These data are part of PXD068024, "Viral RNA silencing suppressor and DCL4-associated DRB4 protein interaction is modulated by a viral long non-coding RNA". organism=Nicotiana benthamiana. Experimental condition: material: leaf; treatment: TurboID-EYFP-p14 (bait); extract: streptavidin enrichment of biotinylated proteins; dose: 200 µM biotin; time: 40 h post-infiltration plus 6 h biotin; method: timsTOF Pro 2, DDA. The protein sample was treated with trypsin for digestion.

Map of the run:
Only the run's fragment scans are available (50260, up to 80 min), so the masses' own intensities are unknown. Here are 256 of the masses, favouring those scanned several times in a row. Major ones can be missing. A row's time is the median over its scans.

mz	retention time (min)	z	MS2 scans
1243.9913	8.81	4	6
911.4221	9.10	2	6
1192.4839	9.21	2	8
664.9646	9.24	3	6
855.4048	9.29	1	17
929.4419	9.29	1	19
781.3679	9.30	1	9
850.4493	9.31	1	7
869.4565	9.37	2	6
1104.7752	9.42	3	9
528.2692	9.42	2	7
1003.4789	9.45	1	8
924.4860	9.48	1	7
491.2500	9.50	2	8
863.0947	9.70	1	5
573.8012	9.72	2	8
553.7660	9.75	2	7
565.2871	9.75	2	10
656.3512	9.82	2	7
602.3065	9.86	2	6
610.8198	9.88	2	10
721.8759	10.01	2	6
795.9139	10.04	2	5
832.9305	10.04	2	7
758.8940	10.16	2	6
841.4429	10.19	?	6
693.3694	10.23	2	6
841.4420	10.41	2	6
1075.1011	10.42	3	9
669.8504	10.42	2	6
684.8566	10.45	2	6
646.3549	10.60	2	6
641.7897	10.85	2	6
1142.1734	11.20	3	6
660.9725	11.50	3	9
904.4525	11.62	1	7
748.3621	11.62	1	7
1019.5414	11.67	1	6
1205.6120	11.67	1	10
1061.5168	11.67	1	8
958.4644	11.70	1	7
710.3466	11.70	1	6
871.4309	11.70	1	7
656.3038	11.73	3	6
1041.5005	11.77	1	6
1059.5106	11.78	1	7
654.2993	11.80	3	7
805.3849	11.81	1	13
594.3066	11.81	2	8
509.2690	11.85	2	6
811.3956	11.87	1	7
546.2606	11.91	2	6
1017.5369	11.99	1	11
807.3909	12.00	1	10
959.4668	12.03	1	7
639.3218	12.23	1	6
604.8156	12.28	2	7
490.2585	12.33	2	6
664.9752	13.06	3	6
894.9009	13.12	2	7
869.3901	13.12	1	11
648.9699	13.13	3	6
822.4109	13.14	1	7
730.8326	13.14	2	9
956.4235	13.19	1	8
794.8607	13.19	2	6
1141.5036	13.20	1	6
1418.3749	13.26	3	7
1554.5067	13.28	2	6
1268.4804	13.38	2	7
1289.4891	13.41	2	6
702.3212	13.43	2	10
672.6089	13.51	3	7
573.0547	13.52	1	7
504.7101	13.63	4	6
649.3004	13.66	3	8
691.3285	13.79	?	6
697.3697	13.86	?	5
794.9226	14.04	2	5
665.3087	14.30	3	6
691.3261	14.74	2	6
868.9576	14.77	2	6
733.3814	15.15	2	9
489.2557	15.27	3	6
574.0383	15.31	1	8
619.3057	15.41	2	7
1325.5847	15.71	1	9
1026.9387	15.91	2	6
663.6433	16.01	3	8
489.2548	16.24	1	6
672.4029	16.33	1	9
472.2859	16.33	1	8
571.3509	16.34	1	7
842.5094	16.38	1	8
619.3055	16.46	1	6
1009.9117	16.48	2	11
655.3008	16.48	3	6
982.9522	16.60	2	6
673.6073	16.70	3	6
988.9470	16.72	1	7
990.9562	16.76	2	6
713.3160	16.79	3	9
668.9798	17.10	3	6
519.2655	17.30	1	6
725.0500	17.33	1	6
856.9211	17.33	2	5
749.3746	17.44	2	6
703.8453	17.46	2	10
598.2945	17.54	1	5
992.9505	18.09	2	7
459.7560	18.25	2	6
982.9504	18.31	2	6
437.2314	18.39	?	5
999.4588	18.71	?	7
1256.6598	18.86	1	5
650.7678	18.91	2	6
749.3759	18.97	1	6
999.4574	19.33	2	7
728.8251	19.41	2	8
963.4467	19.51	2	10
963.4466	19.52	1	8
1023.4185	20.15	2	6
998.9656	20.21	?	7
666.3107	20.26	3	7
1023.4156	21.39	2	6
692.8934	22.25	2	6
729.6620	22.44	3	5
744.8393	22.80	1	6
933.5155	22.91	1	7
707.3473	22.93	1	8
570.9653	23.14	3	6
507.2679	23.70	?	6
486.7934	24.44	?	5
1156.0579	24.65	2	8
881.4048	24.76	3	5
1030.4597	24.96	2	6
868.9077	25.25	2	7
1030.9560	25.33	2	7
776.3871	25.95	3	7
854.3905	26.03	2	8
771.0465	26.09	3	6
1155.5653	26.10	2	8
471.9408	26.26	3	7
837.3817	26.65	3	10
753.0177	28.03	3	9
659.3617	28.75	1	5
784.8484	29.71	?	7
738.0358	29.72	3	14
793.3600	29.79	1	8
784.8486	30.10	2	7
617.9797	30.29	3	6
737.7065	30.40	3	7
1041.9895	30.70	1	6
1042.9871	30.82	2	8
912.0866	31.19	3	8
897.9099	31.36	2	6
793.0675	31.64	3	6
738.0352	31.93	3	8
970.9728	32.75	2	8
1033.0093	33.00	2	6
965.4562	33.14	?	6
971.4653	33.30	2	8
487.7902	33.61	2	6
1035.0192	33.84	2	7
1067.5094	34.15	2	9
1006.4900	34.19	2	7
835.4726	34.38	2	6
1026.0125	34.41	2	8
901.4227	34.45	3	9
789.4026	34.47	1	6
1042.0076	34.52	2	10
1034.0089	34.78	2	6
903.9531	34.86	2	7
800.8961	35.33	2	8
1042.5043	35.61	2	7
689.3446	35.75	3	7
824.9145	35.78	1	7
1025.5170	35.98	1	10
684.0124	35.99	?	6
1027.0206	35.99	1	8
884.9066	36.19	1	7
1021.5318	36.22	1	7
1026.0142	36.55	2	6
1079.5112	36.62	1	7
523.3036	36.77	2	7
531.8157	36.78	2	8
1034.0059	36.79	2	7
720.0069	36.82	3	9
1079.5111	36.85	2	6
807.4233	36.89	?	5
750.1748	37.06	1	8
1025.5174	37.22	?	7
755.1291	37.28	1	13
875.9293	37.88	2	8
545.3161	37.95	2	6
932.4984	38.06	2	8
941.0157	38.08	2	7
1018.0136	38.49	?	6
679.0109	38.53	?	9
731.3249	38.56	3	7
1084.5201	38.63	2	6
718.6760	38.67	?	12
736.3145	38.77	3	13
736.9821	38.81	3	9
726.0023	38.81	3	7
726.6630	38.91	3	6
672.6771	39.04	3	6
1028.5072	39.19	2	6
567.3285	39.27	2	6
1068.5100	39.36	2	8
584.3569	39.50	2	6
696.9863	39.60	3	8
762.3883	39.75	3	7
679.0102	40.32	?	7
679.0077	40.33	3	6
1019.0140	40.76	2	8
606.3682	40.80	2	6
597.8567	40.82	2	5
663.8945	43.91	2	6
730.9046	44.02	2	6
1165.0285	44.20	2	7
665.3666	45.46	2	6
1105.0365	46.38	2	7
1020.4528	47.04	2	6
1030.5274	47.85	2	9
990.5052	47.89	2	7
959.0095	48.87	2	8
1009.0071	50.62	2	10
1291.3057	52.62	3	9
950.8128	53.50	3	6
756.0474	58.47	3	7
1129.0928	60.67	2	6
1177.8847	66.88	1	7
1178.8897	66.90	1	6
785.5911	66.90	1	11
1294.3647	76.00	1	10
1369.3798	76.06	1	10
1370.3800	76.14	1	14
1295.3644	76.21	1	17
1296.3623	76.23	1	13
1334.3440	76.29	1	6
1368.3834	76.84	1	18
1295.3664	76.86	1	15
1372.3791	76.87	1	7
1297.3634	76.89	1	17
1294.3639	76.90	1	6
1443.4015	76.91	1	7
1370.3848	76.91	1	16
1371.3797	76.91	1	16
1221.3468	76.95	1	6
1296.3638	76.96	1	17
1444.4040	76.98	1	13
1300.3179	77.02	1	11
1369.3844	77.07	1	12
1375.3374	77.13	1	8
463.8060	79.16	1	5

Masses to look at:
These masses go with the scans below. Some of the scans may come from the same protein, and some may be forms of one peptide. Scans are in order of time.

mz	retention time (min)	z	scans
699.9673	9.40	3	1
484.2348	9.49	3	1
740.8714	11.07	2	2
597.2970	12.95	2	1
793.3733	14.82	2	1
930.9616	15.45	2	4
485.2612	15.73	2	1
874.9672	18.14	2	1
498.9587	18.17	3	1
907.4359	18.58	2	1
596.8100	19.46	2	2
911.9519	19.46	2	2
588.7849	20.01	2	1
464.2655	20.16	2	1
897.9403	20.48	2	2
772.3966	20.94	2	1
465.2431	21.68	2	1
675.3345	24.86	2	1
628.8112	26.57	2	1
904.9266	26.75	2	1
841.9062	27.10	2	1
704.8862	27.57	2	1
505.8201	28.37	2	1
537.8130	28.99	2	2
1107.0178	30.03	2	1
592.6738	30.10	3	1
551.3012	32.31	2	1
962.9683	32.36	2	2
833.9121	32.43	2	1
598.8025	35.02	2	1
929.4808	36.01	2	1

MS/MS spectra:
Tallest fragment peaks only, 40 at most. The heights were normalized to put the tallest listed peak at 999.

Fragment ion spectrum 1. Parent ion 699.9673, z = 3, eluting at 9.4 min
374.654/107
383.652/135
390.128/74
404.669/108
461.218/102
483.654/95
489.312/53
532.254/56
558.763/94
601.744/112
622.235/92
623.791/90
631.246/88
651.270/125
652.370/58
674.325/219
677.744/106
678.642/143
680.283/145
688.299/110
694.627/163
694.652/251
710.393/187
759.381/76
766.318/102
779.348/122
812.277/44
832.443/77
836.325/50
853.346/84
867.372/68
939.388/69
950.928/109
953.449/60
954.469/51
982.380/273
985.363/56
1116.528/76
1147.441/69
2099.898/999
Potential peptides:
1) RYESDDSEYDEGYDVKK (0.90)
Protein: Serine/arginine repetitive matrix protein 2 (LOC104220893, A0A1U7VUW4, Nicotiana sylvestris)
Interpreted peaks:
y4	489.312
y5	652.370
y8	953.449
y9	1116.528
y9^2	558.763
b5	651.270
b6	766.318
b6^2	383.652
b7	853.346
b8	982.380
b6-H2O^2	374.654
b7-NH3	836.325
b10-NH3^2	622.235

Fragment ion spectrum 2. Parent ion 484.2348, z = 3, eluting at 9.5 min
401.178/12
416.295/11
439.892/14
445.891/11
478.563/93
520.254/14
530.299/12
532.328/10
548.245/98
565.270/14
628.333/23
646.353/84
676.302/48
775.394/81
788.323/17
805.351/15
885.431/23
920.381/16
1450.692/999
Potential peptides:
1) DREFQEDDLRK (0.99)
Protein: Serine/arginine repetitive matrix protein 2 (LOC104220893, A0A1U7VUW4, Nicotiana sylvestris)
Interpreted peaks:
y3	416.295
y5	646.353
y6	775.394
y10^3	445.891
b3	401.178
b4	548.245
b5	676.302
b6	805.351
b7	920.381
y5-H2O	628.333
y7-H2O	885.431
b6-NH3	788.323
a4	520.254
precursor-NH3^3	478.563
precursor	1450.692

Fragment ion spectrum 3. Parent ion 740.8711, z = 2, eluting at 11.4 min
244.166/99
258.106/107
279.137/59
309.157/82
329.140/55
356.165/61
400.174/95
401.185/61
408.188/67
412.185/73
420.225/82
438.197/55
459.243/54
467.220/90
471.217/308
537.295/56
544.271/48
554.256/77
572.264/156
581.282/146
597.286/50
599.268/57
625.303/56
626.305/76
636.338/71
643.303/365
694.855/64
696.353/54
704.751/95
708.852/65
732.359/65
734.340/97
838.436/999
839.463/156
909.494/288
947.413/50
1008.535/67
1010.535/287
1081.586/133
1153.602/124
Potential peptides:
1) ADAAAATAPAPVPSDR (0.80)
Protein: NADH dehydrogenase [ubiquinone] iron-sulfur protein 1, mitochondrial (LOC104211220, A0A1U7UR17, Nicotiana sylvestris), if the peptide is right
Interpreted peaks:
y8	838.436
y9	909.494
y10	1010.535
b3	258.106
b4	329.140
b5	400.174
b6	471.217
b7	572.264
b8	643.303
y15-H2O^2	696.353
b7-H2O	554.256
b8-H2O	625.303
a7	544.271
precursor-NH3^2	732.359

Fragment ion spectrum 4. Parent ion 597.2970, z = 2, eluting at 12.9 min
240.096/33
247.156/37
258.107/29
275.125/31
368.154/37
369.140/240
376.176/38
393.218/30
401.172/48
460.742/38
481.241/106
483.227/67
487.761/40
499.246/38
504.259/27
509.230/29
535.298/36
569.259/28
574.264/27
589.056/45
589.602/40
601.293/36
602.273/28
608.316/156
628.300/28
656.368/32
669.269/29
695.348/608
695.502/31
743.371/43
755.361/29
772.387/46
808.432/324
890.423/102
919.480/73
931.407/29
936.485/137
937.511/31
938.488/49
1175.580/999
Potential peptides:
1) QEQLSSQFAR (0.99)
Protein: Eukaryotic translation initiation factor isoform 4G-1-like isoform X1 (LOC104243447, A0A1U7YDQ6, Nicotiana sylvestris)
Interpreted peaks:
y3	393.218
y5	608.316
y6	695.348
y7	808.432
y8	936.485
b2	258.107
b4	499.246
y4-NH3	504.259
y8-NH3	919.480
b2-H2O	240.096
b3-H2O	368.154
b3-NH3	369.140
b4-H2O	481.241
b5-NH3	569.259
b8-NH3	931.407

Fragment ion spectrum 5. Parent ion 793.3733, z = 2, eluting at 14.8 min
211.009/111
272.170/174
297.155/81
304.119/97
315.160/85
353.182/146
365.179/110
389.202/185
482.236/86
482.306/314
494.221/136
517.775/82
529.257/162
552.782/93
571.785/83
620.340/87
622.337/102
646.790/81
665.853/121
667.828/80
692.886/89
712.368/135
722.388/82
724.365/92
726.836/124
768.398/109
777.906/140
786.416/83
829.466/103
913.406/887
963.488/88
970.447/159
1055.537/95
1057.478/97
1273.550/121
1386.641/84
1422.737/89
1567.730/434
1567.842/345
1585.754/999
Potential peptides:
1) QALSESDEDEPLPR (0.90)
Protein: RNA polymerase-associated protein CTR9 homolog (LOC104246392, A0A1U7YMP3, Nicotiana sylvestris)
Interpreted peaks:
y2	272.170
y4	482.306
y8	970.447
y9	1057.478
y11	1273.550
y12	1386.641
b5	529.257

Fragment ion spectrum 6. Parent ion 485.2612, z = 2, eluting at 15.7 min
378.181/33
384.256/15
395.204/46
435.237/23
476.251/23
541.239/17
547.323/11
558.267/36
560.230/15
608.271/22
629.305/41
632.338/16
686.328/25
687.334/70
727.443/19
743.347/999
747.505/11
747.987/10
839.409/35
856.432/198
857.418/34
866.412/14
Potential peptides:
1) ILGGAYGYR (0.99)
Protein: Mitogen-activated protein kinase kinase SIPKK (SIPKK, A0A1S4CGX4, Nicotiana tabacum)
Interpreted peaks:
y3	395.204
y4	558.267
y5	629.305
y6	686.328
y7	743.347
y8	856.432
b7	632.338
y3-NH3	378.181
y4-NH3	541.239
y8-NH3	839.409
precursor-H2O^2	476.251

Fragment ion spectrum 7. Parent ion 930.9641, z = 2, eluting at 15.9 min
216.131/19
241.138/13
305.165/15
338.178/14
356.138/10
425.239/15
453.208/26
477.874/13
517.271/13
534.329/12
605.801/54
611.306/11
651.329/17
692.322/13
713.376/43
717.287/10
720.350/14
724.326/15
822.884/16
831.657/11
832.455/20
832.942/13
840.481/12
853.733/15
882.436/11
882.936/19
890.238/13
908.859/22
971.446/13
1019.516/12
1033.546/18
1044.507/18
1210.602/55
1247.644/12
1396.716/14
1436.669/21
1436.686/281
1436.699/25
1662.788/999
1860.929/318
Potential peptides:
1) VVPEPEPAAEEPVGEPSK (0.90)
Protein: Nuclear transport factor 2 (LOC107783662, A0AC58TT18, Nicotiana tabacum)
Interpreted peaks:
y5	517.271
y7	713.376
y12	1210.602
y12^2	605.801
y14	1436.686
y16	1662.788
b4	425.239
b6	651.329
b10	1019.516
y2-H2O	216.131
y16-H2O^2	822.884
precursor	1860.929

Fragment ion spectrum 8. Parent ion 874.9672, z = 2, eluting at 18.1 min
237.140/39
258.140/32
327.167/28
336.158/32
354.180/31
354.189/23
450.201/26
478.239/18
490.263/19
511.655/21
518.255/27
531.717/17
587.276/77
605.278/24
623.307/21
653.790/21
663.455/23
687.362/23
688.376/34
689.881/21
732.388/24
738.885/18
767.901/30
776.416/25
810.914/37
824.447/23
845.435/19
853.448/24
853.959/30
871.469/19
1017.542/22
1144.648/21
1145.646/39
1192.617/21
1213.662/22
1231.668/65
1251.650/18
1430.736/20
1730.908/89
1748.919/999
Potential peptides:
1) TPATFSTSLRPEVSQK (0.90)
Protein: NADH dehydrogenase [ubiquinone] iron-sulfur protein 1, mitochondrial (LOC104211220, A0A1U7UR17, Nicotiana sylvestris)
Interpreted peaks:
y6	687.362
y10	1144.648
y11	1231.668
y12^2	689.881
y15^2	824.447
b5	518.255
y2-NH3	258.140
y11-H2O	1213.662
b6-H2O	587.276
precursor	1748.919

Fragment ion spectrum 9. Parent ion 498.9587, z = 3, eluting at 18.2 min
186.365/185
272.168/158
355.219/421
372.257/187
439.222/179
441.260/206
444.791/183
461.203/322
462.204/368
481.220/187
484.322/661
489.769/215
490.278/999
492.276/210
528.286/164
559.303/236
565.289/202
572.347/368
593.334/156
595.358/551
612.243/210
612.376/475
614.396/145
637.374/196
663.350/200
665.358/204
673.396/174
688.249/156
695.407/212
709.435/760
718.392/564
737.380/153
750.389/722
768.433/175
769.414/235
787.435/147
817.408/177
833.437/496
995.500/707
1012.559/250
Potential peptides:
1) LKELSTNPQLVPR (0.90)
Protein: Eukaryotic translation initiation factor isoform 4G-1-like isoform X1 (LOC104243447, A0A1U7YDQ6, Nicotiana sylvestris)
Interpreted peaks:
y2	272.168
y5	612.376
y6	709.435
y6^2	355.219
b4	484.322
y5-NH3	595.358
b7-H2O	768.433
b7-NH3	769.414

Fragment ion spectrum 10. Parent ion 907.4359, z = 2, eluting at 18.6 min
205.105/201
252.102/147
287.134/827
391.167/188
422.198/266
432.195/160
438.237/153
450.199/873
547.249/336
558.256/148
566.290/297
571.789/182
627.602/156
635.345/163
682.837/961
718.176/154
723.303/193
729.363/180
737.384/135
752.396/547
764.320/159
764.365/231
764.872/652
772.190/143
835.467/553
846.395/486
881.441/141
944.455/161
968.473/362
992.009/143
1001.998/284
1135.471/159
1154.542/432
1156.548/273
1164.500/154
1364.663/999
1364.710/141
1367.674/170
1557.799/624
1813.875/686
Potential peptides:
1) SAQYPIN(+0.98)ASESVQQYK (0.95)
Protein: RNA polymerase-associated protein CTR9 homolog (LOC104246392, A0A1U7YMP3, Nicotiana sylvestris)
Interpreted peaks:
y3	438.237
y4	566.290
y6	752.396
y7	881.441
y8	968.473
y10	1154.542
y12	1364.663
y12^2	682.837
y13^2	764.365
b3	287.134
b4	450.199
b5	547.249
b8	846.395
b4-H2O	432.195

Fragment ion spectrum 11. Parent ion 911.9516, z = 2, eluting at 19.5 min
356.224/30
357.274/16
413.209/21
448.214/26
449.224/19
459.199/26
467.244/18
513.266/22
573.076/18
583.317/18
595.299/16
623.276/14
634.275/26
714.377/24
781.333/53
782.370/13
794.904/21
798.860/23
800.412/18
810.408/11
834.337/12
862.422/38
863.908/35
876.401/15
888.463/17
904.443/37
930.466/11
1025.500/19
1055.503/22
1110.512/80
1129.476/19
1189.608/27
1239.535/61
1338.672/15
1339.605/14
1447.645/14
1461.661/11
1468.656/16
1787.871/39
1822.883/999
Potential peptides:
1) VKQEVESELFGEDASR (0.99)
Protein: Eukaryotic translation initiation factor isoform 4G-1-like isoform X1 (LOC104243447, A0A1U7YDQ6, Nicotiana sylvestris)
Interpreted peaks:
y4	448.214
y6	634.275
y7	781.333
y10	1110.512
y11	1239.535
y15^2	862.422
b3	356.224
b7	800.412
b10	1189.608
b10^2	595.299
y8-H2O	876.401
b9-NH3	1025.500
b9-NH3^2	513.266
precursor	1822.883

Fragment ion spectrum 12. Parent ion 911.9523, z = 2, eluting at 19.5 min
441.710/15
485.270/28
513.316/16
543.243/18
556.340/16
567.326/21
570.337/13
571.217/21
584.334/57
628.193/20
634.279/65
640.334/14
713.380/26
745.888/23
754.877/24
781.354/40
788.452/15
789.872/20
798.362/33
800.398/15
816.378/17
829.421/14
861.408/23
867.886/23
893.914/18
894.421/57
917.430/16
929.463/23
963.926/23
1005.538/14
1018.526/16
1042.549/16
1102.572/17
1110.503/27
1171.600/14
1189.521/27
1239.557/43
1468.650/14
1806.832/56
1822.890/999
The same precursor as scan 11 and at about the same time. Shared peaks include scan 11's y6, y10 and y11.
Potential peptides:
1) VKQEVESELFGEDASR (0.90)
Protein: Eukaryotic translation initiation factor isoform 4G-1-like isoform X1 (LOC104243447, A0A1U7YDQ6, Nicotiana sylvestris)
Interpreted peaks:
y6	634.279
y7	781.354
y8	894.421
y10	1110.503
y11	1239.557
y14^2	798.362
b4	485.270
b5	584.334
b6	713.380
b8	929.463
b9	1042.549
b10-H2O	1171.600
b15-NH3^2	816.378
precursor	1822.890

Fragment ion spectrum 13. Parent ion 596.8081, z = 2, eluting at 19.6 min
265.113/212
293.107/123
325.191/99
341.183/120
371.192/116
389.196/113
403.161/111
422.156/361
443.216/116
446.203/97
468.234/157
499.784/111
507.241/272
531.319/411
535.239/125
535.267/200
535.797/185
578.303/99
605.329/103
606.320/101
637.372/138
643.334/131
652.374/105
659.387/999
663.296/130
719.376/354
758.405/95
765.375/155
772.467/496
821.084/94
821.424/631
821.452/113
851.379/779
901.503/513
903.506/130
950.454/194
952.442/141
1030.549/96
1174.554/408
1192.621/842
Potential peptides: none found
Part of the spectrum fits: YEELQVTVGR [z=2] - b3 422.156, b4 535.239, y6 659.387, b5 663.296, y7 772.467, y9 1030.549

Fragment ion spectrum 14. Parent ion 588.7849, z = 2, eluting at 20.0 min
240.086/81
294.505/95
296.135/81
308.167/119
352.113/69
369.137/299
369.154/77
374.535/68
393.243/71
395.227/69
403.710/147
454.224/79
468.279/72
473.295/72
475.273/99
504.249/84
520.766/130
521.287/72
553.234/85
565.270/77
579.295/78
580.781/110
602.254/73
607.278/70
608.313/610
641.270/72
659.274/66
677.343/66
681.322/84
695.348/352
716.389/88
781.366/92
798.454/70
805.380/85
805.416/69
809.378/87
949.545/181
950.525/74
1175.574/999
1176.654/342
Potential peptides:
1) (-17.03)-QEQLSSQFAR (0.90)
Protein: Eukaryotic translation initiation factor isoform 4G-1-like isoform X1 (LOC104243447, A0A1U7YDQ6, Nicotiana sylvestris)
Interpreted peaks:
y4	521.287
y5	608.313
y6	695.348
b3	369.137
y4-NH3	504.249
y6-H2O	677.343
b3-NH3	352.113

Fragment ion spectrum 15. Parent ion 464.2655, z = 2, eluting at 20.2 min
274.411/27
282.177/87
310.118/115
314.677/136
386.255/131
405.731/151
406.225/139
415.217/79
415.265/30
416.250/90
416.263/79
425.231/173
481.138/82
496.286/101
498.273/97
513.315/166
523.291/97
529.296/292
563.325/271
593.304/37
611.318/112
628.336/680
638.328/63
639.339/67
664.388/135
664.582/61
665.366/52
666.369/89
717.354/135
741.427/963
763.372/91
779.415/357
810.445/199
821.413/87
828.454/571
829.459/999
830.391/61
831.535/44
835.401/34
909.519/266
Potential peptides:
1) VSLDQLPR (0.98)
Protein: RNA polymerase-associated protein CTR9 homolog (LOC104246392, A0A1U7YMP3, Nicotiana sylvestris)
Interpreted peaks:
y4	513.315
y5	628.336
y5^2	314.677
y6	741.427
y7	828.454
b4	415.217
y4-NH3	496.286
y5-NH3	611.318
y7-H2O	810.445
y7-H2O^2	405.731
y7-NH3^2	406.225
b3-H2O	282.177
b6-NH3	639.339

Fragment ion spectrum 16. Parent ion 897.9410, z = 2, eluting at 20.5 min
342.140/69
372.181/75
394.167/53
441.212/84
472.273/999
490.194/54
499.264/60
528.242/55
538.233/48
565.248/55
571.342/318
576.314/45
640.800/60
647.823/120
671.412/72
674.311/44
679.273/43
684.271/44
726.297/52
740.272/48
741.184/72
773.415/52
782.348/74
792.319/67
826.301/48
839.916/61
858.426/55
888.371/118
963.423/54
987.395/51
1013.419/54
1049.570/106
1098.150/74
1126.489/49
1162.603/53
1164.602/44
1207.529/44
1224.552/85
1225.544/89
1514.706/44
Potential peptides:
1) NAVSSSSNTNYVVPLDK (0.90)
Protein: Uncharacterized protein LOC104236218 (LOC104236218, A0A1U7XFH0, Nicotiana sylvestris)
Interpreted peaks:
y4	472.273
y5	571.342
y10	1162.603
b4	372.181
b12	1224.552
b6-H2O	528.242

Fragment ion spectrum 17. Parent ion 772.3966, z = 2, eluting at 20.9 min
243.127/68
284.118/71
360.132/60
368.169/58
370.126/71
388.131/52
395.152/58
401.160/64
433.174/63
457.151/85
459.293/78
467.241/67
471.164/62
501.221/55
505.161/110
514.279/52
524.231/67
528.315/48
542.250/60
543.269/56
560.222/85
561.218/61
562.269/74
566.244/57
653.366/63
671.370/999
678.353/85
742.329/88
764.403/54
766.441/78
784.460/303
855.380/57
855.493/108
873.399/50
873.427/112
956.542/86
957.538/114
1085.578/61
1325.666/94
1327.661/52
Potential peptides:
1) SLEEETALPN(+0.98)NVVK (0.85)
Protein: Nuclear transport factor 2 (LOC107783662, A0AC58TT18, Nicotiana tabacum)
Interpreted peaks:
y4	459.293
y6	671.370
y7	784.460
y8	855.493
y9	956.542
y10	1085.578
b8	873.427
y12-H2O	1325.666
b7-H2O	742.329
int LEEE	501.221

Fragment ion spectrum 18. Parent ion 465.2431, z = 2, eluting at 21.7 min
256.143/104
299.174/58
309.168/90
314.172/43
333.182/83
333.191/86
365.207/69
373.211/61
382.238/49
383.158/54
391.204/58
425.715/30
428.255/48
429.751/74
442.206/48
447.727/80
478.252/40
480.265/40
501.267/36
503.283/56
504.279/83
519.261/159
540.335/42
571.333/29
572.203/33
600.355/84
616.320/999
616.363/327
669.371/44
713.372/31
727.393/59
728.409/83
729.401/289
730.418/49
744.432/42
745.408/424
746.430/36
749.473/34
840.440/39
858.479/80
Potential peptides:
1) AELPWSAR (0.95)
Protein: Eukaryotic translation initiation factor isoform 4G-1-like isoform X1 (LOC104243447, A0A1U7YDQ6, Nicotiana sylvestris)
Interpreted peaks:
y3	333.191
y4	519.261
y5	616.320
y6	729.401
y6^2	365.207
b3	314.172
y7-H2O	840.440
int PWSA	442.206

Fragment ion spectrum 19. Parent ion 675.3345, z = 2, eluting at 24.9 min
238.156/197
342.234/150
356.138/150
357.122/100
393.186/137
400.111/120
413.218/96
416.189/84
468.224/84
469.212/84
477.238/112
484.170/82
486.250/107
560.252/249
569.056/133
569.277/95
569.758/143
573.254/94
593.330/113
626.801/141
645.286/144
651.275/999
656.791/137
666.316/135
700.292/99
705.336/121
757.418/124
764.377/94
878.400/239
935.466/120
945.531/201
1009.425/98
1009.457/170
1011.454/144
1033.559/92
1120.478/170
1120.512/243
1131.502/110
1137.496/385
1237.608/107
Potential peptides:
1) VIQMNIEESMR (0.99)
Protein: Mitogen-activated protein kinase kinase SIPKK (SIPKK, A0A1S4CGX4, Nicotiana tabacum)
Interpreted peaks:
y3	393.186
y5	651.275
y7	878.400
y9	1137.496
y9-NH3	1120.478
y9-H2O^2	560.252
b5-NH3	569.277
precursor-H2O^2	666.316

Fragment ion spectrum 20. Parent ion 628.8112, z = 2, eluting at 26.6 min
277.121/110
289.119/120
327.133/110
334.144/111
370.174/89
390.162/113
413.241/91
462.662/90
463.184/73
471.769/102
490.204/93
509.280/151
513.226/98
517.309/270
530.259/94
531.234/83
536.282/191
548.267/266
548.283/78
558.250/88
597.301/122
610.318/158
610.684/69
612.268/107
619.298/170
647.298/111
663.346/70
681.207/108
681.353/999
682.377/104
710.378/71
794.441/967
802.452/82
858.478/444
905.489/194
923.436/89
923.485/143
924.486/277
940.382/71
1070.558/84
Potential peptides:
1) GEFELATQSFK (0.99)
Protein: a variant or close relative of RNA polymerase-associated protein CTR9 homolog (LOC104246392, A0A1U7YMP3, Nicotiana sylvestris)
Interpreted peaks:
y4	509.280
y5	610.318
y6	681.353
y7	794.441
y8	923.485
y9	1070.558
b3	334.144
b4	463.184
b6	647.298
y6-H2O	663.346
y8-H2O	905.489
b5-H2O	558.250
int EF	277.121

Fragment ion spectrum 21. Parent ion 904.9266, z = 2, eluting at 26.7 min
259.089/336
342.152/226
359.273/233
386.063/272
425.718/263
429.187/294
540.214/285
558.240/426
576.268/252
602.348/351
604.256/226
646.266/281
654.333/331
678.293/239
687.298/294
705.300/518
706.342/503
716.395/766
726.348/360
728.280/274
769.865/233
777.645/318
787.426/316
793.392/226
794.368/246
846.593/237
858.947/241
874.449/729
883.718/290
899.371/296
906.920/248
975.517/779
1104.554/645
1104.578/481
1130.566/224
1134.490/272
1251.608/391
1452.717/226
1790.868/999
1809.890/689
Potential peptides:
1) EVEEAFETSAGGGDAIKV (0.90)
Protein: Sorbitol dehydrogenase (LOC104248046, A0A1U7YKM8, Nicotiana sylvestris)
Interpreted peaks:
y6	602.348
y8	716.395
y9	787.426
y10	874.449
y11	975.517
y12	1104.554
y13	1251.608
y15^2	726.348
b5	558.240
b6	705.300
b6-H2O	687.298

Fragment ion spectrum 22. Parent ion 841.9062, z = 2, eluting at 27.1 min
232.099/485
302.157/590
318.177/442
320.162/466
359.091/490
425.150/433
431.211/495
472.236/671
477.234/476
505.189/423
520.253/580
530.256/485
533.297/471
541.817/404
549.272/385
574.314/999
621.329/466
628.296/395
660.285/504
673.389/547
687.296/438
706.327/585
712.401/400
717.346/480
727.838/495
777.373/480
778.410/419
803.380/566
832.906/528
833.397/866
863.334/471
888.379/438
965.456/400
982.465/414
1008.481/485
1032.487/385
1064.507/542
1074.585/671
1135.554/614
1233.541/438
Potential peptides:
1) FATEVAGTEDLGM(+15.99)LGR (0.90)
Protein: NADH dehydrogenase [ubiquinone] iron-sulfur protein 1, mitochondrial (LOC104211220, A0A1U7UR17, Nicotiana sylvestris)
Interpreted peaks:
y5	549.272
y10	1064.507
y11	1135.554
b3	320.162
b8	777.373
b5-H2O	530.256
precursor-H2O^2	832.906
precursor-NH3^2	833.397

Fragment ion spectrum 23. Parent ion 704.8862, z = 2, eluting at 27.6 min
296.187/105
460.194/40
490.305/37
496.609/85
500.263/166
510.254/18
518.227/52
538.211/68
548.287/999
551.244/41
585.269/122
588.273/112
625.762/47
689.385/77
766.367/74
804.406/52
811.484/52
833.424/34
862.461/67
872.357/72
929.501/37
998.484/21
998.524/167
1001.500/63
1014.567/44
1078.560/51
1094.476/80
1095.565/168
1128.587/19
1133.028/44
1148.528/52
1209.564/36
Potential peptides:
1) LSLPPPDEVNLSK (0.85)
Protein: Mitogen-activated protein kinase kinase SIPKK (SIPKK, A0A1S4CGX4, Nicotiana tabacum)
Interpreted peaks:
y6	689.385
y7	804.406
y9	998.524
y10	1095.565
y10^2	548.287
y10-NH3	1078.560
b5-H2O	490.305

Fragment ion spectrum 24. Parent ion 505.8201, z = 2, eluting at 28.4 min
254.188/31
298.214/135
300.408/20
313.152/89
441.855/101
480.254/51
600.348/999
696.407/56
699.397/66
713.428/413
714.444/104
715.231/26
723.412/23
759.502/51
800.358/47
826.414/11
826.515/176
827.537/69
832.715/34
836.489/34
Potential peptides:
1) ALILPSQIR (0.90)
Protein: Phosphatidylinositol 3,4,5-trisphosphate 3-phosphatase and protein-tyrosine-phosphatase PTEN2A-like (LOC142171570, A0AC58T081, Nicotiana tabacum)
Interpreted peaks:
y5	600.348
y6	713.428
y7	826.515
b3	298.214
y6-NH3	696.407
int PSQ	313.152

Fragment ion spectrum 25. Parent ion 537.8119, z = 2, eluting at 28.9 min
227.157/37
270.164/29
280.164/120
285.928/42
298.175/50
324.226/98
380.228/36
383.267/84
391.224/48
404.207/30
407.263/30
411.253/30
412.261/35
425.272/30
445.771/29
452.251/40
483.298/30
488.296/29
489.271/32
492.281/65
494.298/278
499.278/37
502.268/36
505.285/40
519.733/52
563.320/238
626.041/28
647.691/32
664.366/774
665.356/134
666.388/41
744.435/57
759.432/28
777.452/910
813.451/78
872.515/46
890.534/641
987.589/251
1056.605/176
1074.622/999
Potential peptides:
1) SPLLTATFPK (0.75)
Interpreted peaks:
y4	492.281
y5	563.320
y6	664.366
y7	777.452
y8	890.534
y8^2	445.771
y9	987.589
y9^2	494.298
b3	298.175
y7-H2O	759.432
y7-H2O^2	380.228
y8-H2O	872.515
b3-H2O	280.164
b7-H2O	666.388
b8-H2O	813.451
precursor	1074.622
int PLL	324.226

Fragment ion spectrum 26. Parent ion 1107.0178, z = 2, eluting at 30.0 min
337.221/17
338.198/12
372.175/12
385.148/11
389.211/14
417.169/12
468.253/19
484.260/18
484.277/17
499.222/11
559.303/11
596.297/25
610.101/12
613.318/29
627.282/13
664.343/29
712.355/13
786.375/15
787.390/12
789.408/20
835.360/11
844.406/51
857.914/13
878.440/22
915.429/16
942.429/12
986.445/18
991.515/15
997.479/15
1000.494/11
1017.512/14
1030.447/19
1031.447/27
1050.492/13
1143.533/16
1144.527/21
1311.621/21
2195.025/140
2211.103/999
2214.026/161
Potential peptides:
1) QILEEGSSPEIDEYYADVR (0.90)
Protein: RNA polymerase-associated protein CTR9 homolog (LOC104246392, A0A1U7YMP3, Nicotiana sylvestris)
Interpreted peaks:
y3	389.211
y6	786.375
y7	915.429
y8	1030.447
y9	1143.533
y17^2	986.445
b4	484.277
b5	613.318
b8	844.406
b3-H2O	337.221
b5-NH3	596.297
y9 isotope	1144.527

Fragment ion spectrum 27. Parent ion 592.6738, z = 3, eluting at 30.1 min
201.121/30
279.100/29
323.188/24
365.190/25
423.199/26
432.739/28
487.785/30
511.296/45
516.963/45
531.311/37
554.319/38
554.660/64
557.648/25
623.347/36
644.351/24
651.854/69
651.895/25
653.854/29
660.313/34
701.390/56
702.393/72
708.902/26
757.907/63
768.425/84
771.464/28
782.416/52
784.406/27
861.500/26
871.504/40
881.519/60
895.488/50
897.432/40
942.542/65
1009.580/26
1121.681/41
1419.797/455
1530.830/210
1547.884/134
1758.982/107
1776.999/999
Potential peptides:
1) DLKPSNLLINHIGDVK (0.99)
Protein: Mitogen-activated protein kinase kinase SIPKK (SIPKK, A0A1S4CGX4, Nicotiana tabacum)
Interpreted peaks:
y5	531.311
y7	782.416
y8	895.488
y10	1121.681
y13	1419.797
y14	1547.884
b7	768.425
b8	881.519
b11^2	623.347
b14	1530.830
y13-H2O^2	701.390
b8-NH3^2	432.739
a2	201.121
int HIGD	423.199

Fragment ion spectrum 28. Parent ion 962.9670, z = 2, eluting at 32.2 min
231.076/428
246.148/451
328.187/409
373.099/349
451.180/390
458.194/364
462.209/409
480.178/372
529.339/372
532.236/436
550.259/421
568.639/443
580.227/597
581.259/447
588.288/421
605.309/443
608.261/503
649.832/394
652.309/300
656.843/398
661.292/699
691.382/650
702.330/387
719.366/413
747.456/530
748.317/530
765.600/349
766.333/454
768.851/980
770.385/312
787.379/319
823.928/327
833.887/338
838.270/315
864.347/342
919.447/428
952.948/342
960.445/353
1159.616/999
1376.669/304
Potential peptides:
1) VSYEAESPDEAAFVIAAR (0.60)
Protein: Phospholipid-transporting ATPase (LOC104238516, A0A1U7XGJ1, Nicotiana sylvestris), if the peptide is right
Interpreted peaks:
y5	529.339
y7	747.456
y11	1159.616
b5	550.259
b7	766.333
b5-H2O	532.236
b6-H2O	661.292
b7-H2O	748.317

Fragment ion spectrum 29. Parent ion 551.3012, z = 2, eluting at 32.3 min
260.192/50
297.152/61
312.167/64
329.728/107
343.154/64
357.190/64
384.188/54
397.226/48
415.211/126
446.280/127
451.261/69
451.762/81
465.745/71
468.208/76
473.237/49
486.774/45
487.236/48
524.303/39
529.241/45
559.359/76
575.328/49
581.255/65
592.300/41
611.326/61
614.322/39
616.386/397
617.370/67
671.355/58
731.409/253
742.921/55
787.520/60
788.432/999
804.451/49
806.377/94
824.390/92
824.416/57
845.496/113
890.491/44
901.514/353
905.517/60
Potential peptides:
1) EALGDGIWLK (0.99)
Protein: RNA polymerase-associated protein CTR9 homolog (LOC104246392, A0A1U7YMP3, Nicotiana sylvestris)
Interpreted peaks:
y2	260.192
y3	446.280
y4	559.359
y5	616.386
y6	731.409
y7	788.432
y8	901.514
y8^2	451.261
y9^2	486.774
b5-H2O	468.208
b8-H2O	824.390
int GIW	357.190

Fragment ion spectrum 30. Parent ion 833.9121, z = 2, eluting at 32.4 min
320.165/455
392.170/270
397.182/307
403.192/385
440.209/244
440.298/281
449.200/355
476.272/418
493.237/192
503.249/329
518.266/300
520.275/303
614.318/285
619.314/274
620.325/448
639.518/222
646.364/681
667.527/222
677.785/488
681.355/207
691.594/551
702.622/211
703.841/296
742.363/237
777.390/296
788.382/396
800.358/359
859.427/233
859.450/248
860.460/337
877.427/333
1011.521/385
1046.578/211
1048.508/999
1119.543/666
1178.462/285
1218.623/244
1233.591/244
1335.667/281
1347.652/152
Relative to scan 22, the neutral mass is about 15.99 Da lighter. Recurring here: scan 22's b3 and b8. Moved by the same mass: that scan's y10 to 1048.508, y11 to 1119.543.
Potential peptides:
1) FATEVAGTEDLGMLGR (0.90)
Protein: NADH dehydrogenase [ubiquinone] iron-sulfur protein 1, mitochondrial (LOC104211220, A0A1U7UR17, Nicotiana sylvestris)
Interpreted peaks:
y4	476.272
y6	646.364
y10	1048.508
y11	1119.543
y12	1218.623
y13	1347.652
b3	320.165
b4	449.200
b6	619.314
b8	777.390

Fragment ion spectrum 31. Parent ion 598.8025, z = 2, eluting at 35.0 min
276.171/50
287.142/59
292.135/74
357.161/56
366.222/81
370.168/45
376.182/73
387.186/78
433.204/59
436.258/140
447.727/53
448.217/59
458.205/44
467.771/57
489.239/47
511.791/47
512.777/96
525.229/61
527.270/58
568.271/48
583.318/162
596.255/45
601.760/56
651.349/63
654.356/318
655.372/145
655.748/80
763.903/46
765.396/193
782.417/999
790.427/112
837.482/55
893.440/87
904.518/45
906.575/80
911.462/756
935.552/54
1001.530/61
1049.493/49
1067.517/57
Potential peptides:
1) GDIEQAFAAFK (0.99)
Protein: RNA polymerase-associated protein CTR9 homolog (LOC104246392, A0A1U7YMP3, Nicotiana sylvestris)
Interpreted peaks:
y4	436.258
y5	583.318
y6	654.356
y7	782.417
y8	911.462
y9^2	512.777
y2-H2O	276.171
y7-NH3	765.396
y8-H2O	893.440
y8-NH3^2	447.727
b5-H2O	525.229

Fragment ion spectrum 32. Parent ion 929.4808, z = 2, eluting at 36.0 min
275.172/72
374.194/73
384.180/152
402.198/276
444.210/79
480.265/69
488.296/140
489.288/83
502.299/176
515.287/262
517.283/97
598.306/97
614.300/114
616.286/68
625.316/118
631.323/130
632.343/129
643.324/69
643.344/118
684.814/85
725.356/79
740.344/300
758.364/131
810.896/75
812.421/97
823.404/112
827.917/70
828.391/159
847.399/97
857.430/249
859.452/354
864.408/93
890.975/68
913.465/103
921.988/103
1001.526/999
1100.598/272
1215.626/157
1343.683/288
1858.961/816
Potential peptides:
1) VSTNIQDVAADIENIQK (0.99)
Protein: Sorbitol dehydrogenase (LOC104248046, A0A1U7YKM8, Nicotiana sylvestris)
Interpreted peaks:
y2	275.172
y4	502.299
y7	859.452
y9	1001.526
y10	1100.598
y11	1215.626
y12	1343.683
b4	402.198
b5	515.287
b6	643.344
b7	758.364
b8	857.430
y8-NH3	913.465
y15-NH3^2	827.917

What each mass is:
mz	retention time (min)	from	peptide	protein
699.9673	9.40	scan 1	RYESDDSEYDEGYDVKK	Serine/arginine repetitive matrix protein 2 (A0A1U7VUW4)
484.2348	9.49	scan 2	DREFQEDDLRK	Serine/arginine repetitive matrix protein 2 (A0A1U7VUW4)
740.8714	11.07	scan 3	ADAAAATAPAPVPSDR (uncertain)	NADH dehydrogenase [ubiquinone] iron-sulfur protein 1, mitochondrial (A0A1U7UR17), if the peptide is right
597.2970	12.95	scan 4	QEQLSSQFAR	Eukaryotic translation initiation factor isoform 4G-1-like isoform X1 (A0A1U7YDQ6)
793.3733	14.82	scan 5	QALSESDEDEPLPR	RNA polymerase-associated protein CTR9 homolog (A0A1U7YMP3)
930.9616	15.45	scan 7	VVPEPEPAAEEPVGEPSK	Nuclear transport factor 2 (A0AC58TT18)
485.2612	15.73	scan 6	ILGGAYGYR	SIPKK
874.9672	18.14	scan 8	TPATFSTSLRPEVSQK	NADH dehydrogenase [ubiquinone] iron-sulfur protein 1, mitochondrial (A0A1U7UR17)
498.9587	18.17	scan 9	LKELSTNPQLVPR	Eukaryotic translation initiation factor isoform 4G-1-like isoform X1 (A0A1U7YDQ6)
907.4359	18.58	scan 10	SAQYPIN(+0.98)ASESVQQYK	RNA polymerase-associated protein CTR9 homolog (A0A1U7YMP3)
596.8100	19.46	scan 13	not assigned	-
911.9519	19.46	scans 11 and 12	VKQEVESELFGEDASR	Eukaryotic translation initiation factor isoform 4G-1-like isoform X1 (A0A1U7YDQ6)
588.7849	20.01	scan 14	(-17.03)-QEQLSSQFAR	Eukaryotic translation initiation factor isoform 4G-1-like isoform X1 (A0A1U7YDQ6)
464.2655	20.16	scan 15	VSLDQLPR	RNA polymerase-associated protein CTR9 homolog (A0A1U7YMP3)
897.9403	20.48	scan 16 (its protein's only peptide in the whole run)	NAVSSSSNTNYVVPLDK	Uncharacterized protein LOC104236218 (A0A1U7XFH0) (rests on one peptide)
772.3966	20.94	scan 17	SLEEETALPN(+0.98)NVVK	Nuclear transport factor 2 (A0AC58TT18)
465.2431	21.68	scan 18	AELPWSAR	Eukaryotic translation initiation factor isoform 4G-1-like isoform X1 (A0A1U7YDQ6)
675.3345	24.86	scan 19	VIQMNIEESMR	SIPKK
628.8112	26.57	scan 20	GEFELATQSFK	a variant or close relative of RNA polymerase-associated protein CTR9 homolog (A0A1U7YMP3)
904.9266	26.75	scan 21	EVEEAFETSAGGGDAIKV	Sorbitol dehydrogenase (A0A1U7YKM8)
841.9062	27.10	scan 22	FATEVAGTEDLGM(+15.99)LGR	NADH dehydrogenase [ubiquinone] iron-sulfur protein 1, mitochondrial (A0A1U7UR17)
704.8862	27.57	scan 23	LSLPPPDEVNLSK	SIPKK
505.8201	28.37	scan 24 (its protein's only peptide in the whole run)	ALILPSQIR	Phosphatidylinositol 3,4,5-trisphosphate 3-phosphatase and protein-tyrosine-phosphatase PTEN2A-like (A0AC58T081) (rests on one peptide)
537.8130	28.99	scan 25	SPLLTATFPK (uncertain)	-
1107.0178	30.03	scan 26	QILEEGSSPEIDEYYADVR	RNA polymerase-associated protein CTR9 homolog (A0A1U7YMP3)
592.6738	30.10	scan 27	DLKPSNLLINHIGDVK	SIPKK
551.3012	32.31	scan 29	EALGDGIWLK	RNA polymerase-associated protein CTR9 homolog (A0A1U7YMP3)
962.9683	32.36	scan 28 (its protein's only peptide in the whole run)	VSYEAESPDEAAFVIAAR (uncertain)	Phospholipid-transporting ATPase (A0A1U7XGJ1), if the peptide is right (rests on one peptide)
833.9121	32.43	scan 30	FATEVAGTEDLGMLGR	NADH dehydrogenase [ubiquinone] iron-sulfur protein 1, mitochondrial (A0A1U7UR17)
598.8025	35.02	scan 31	GDIEQAFAAFK	RNA polymerase-associated protein CTR9 homolog (A0A1U7YMP3)
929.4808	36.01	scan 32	VSTNIQDVAADIENIQK	Sorbitol dehydrogenase (A0A1U7YKM8)

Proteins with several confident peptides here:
- Scans 1 and 2: 2 peptides of Serine/arginine repetitive matrix protein 2 (LOC104220893, A0A1U7VUW4, Nicotiana sylvestris). These scans cover residues 469-485 and 555-565 of its 784 residues.
- Scans 4, 9, 11, 12, 14 and 18: 4 peptides of Eukaryotic translation initiation factor isoform 4G-1-like isoform X1 (LOC104243447, A0A1U7YDQ6, Nicotiana sylvestris). These scans cover residues 87-102, 154-163, 181-188 and 397-409 of its 779 residues.
- Scans 5, 10, 15, 20, 26, 29 and 31: 7 peptides of RNA polymerase-associated protein CTR9 homolog (LOC104246392, A0A1U7YMP3, Nicotiana sylvestris) or of its close relatives.
- Scans 6, 19, 23 and 27: 4 peptides of Mitogen-activated protein kinase kinase SIPKK (SIPKK, A0A1S4CGX4, Nicotiana tabacum). These scans cover residues 12-24, 100-110, 192-207 and 239-247 of its 357 residues.
- Scans 7 and 17: 2 peptides of Nuclear transport factor 2 (LOC107783662, A0AC58TT18, Nicotiana tabacum). These scans cover residues 240-271 of its 460 residues.
- Scans 8, 22 and 30: 2 peptides of NADH dehydrogenase [ubiquinone] iron-sulfur protein 1, mitochondrial (LOC104211220, A0A1U7UR17, Nicotiana sylvestris). These scans cover residues 222-237 and 689-704 of its 739 residues. Scan 3 may belong here too.
- Scans 21 and 32: 2 peptides of Sorbitol dehydrogenase (LOC104248046, A0A1U7YKM8, Nicotiana sylvestris). These scans cover residues 228-244 and 338-355 of its 359 residues.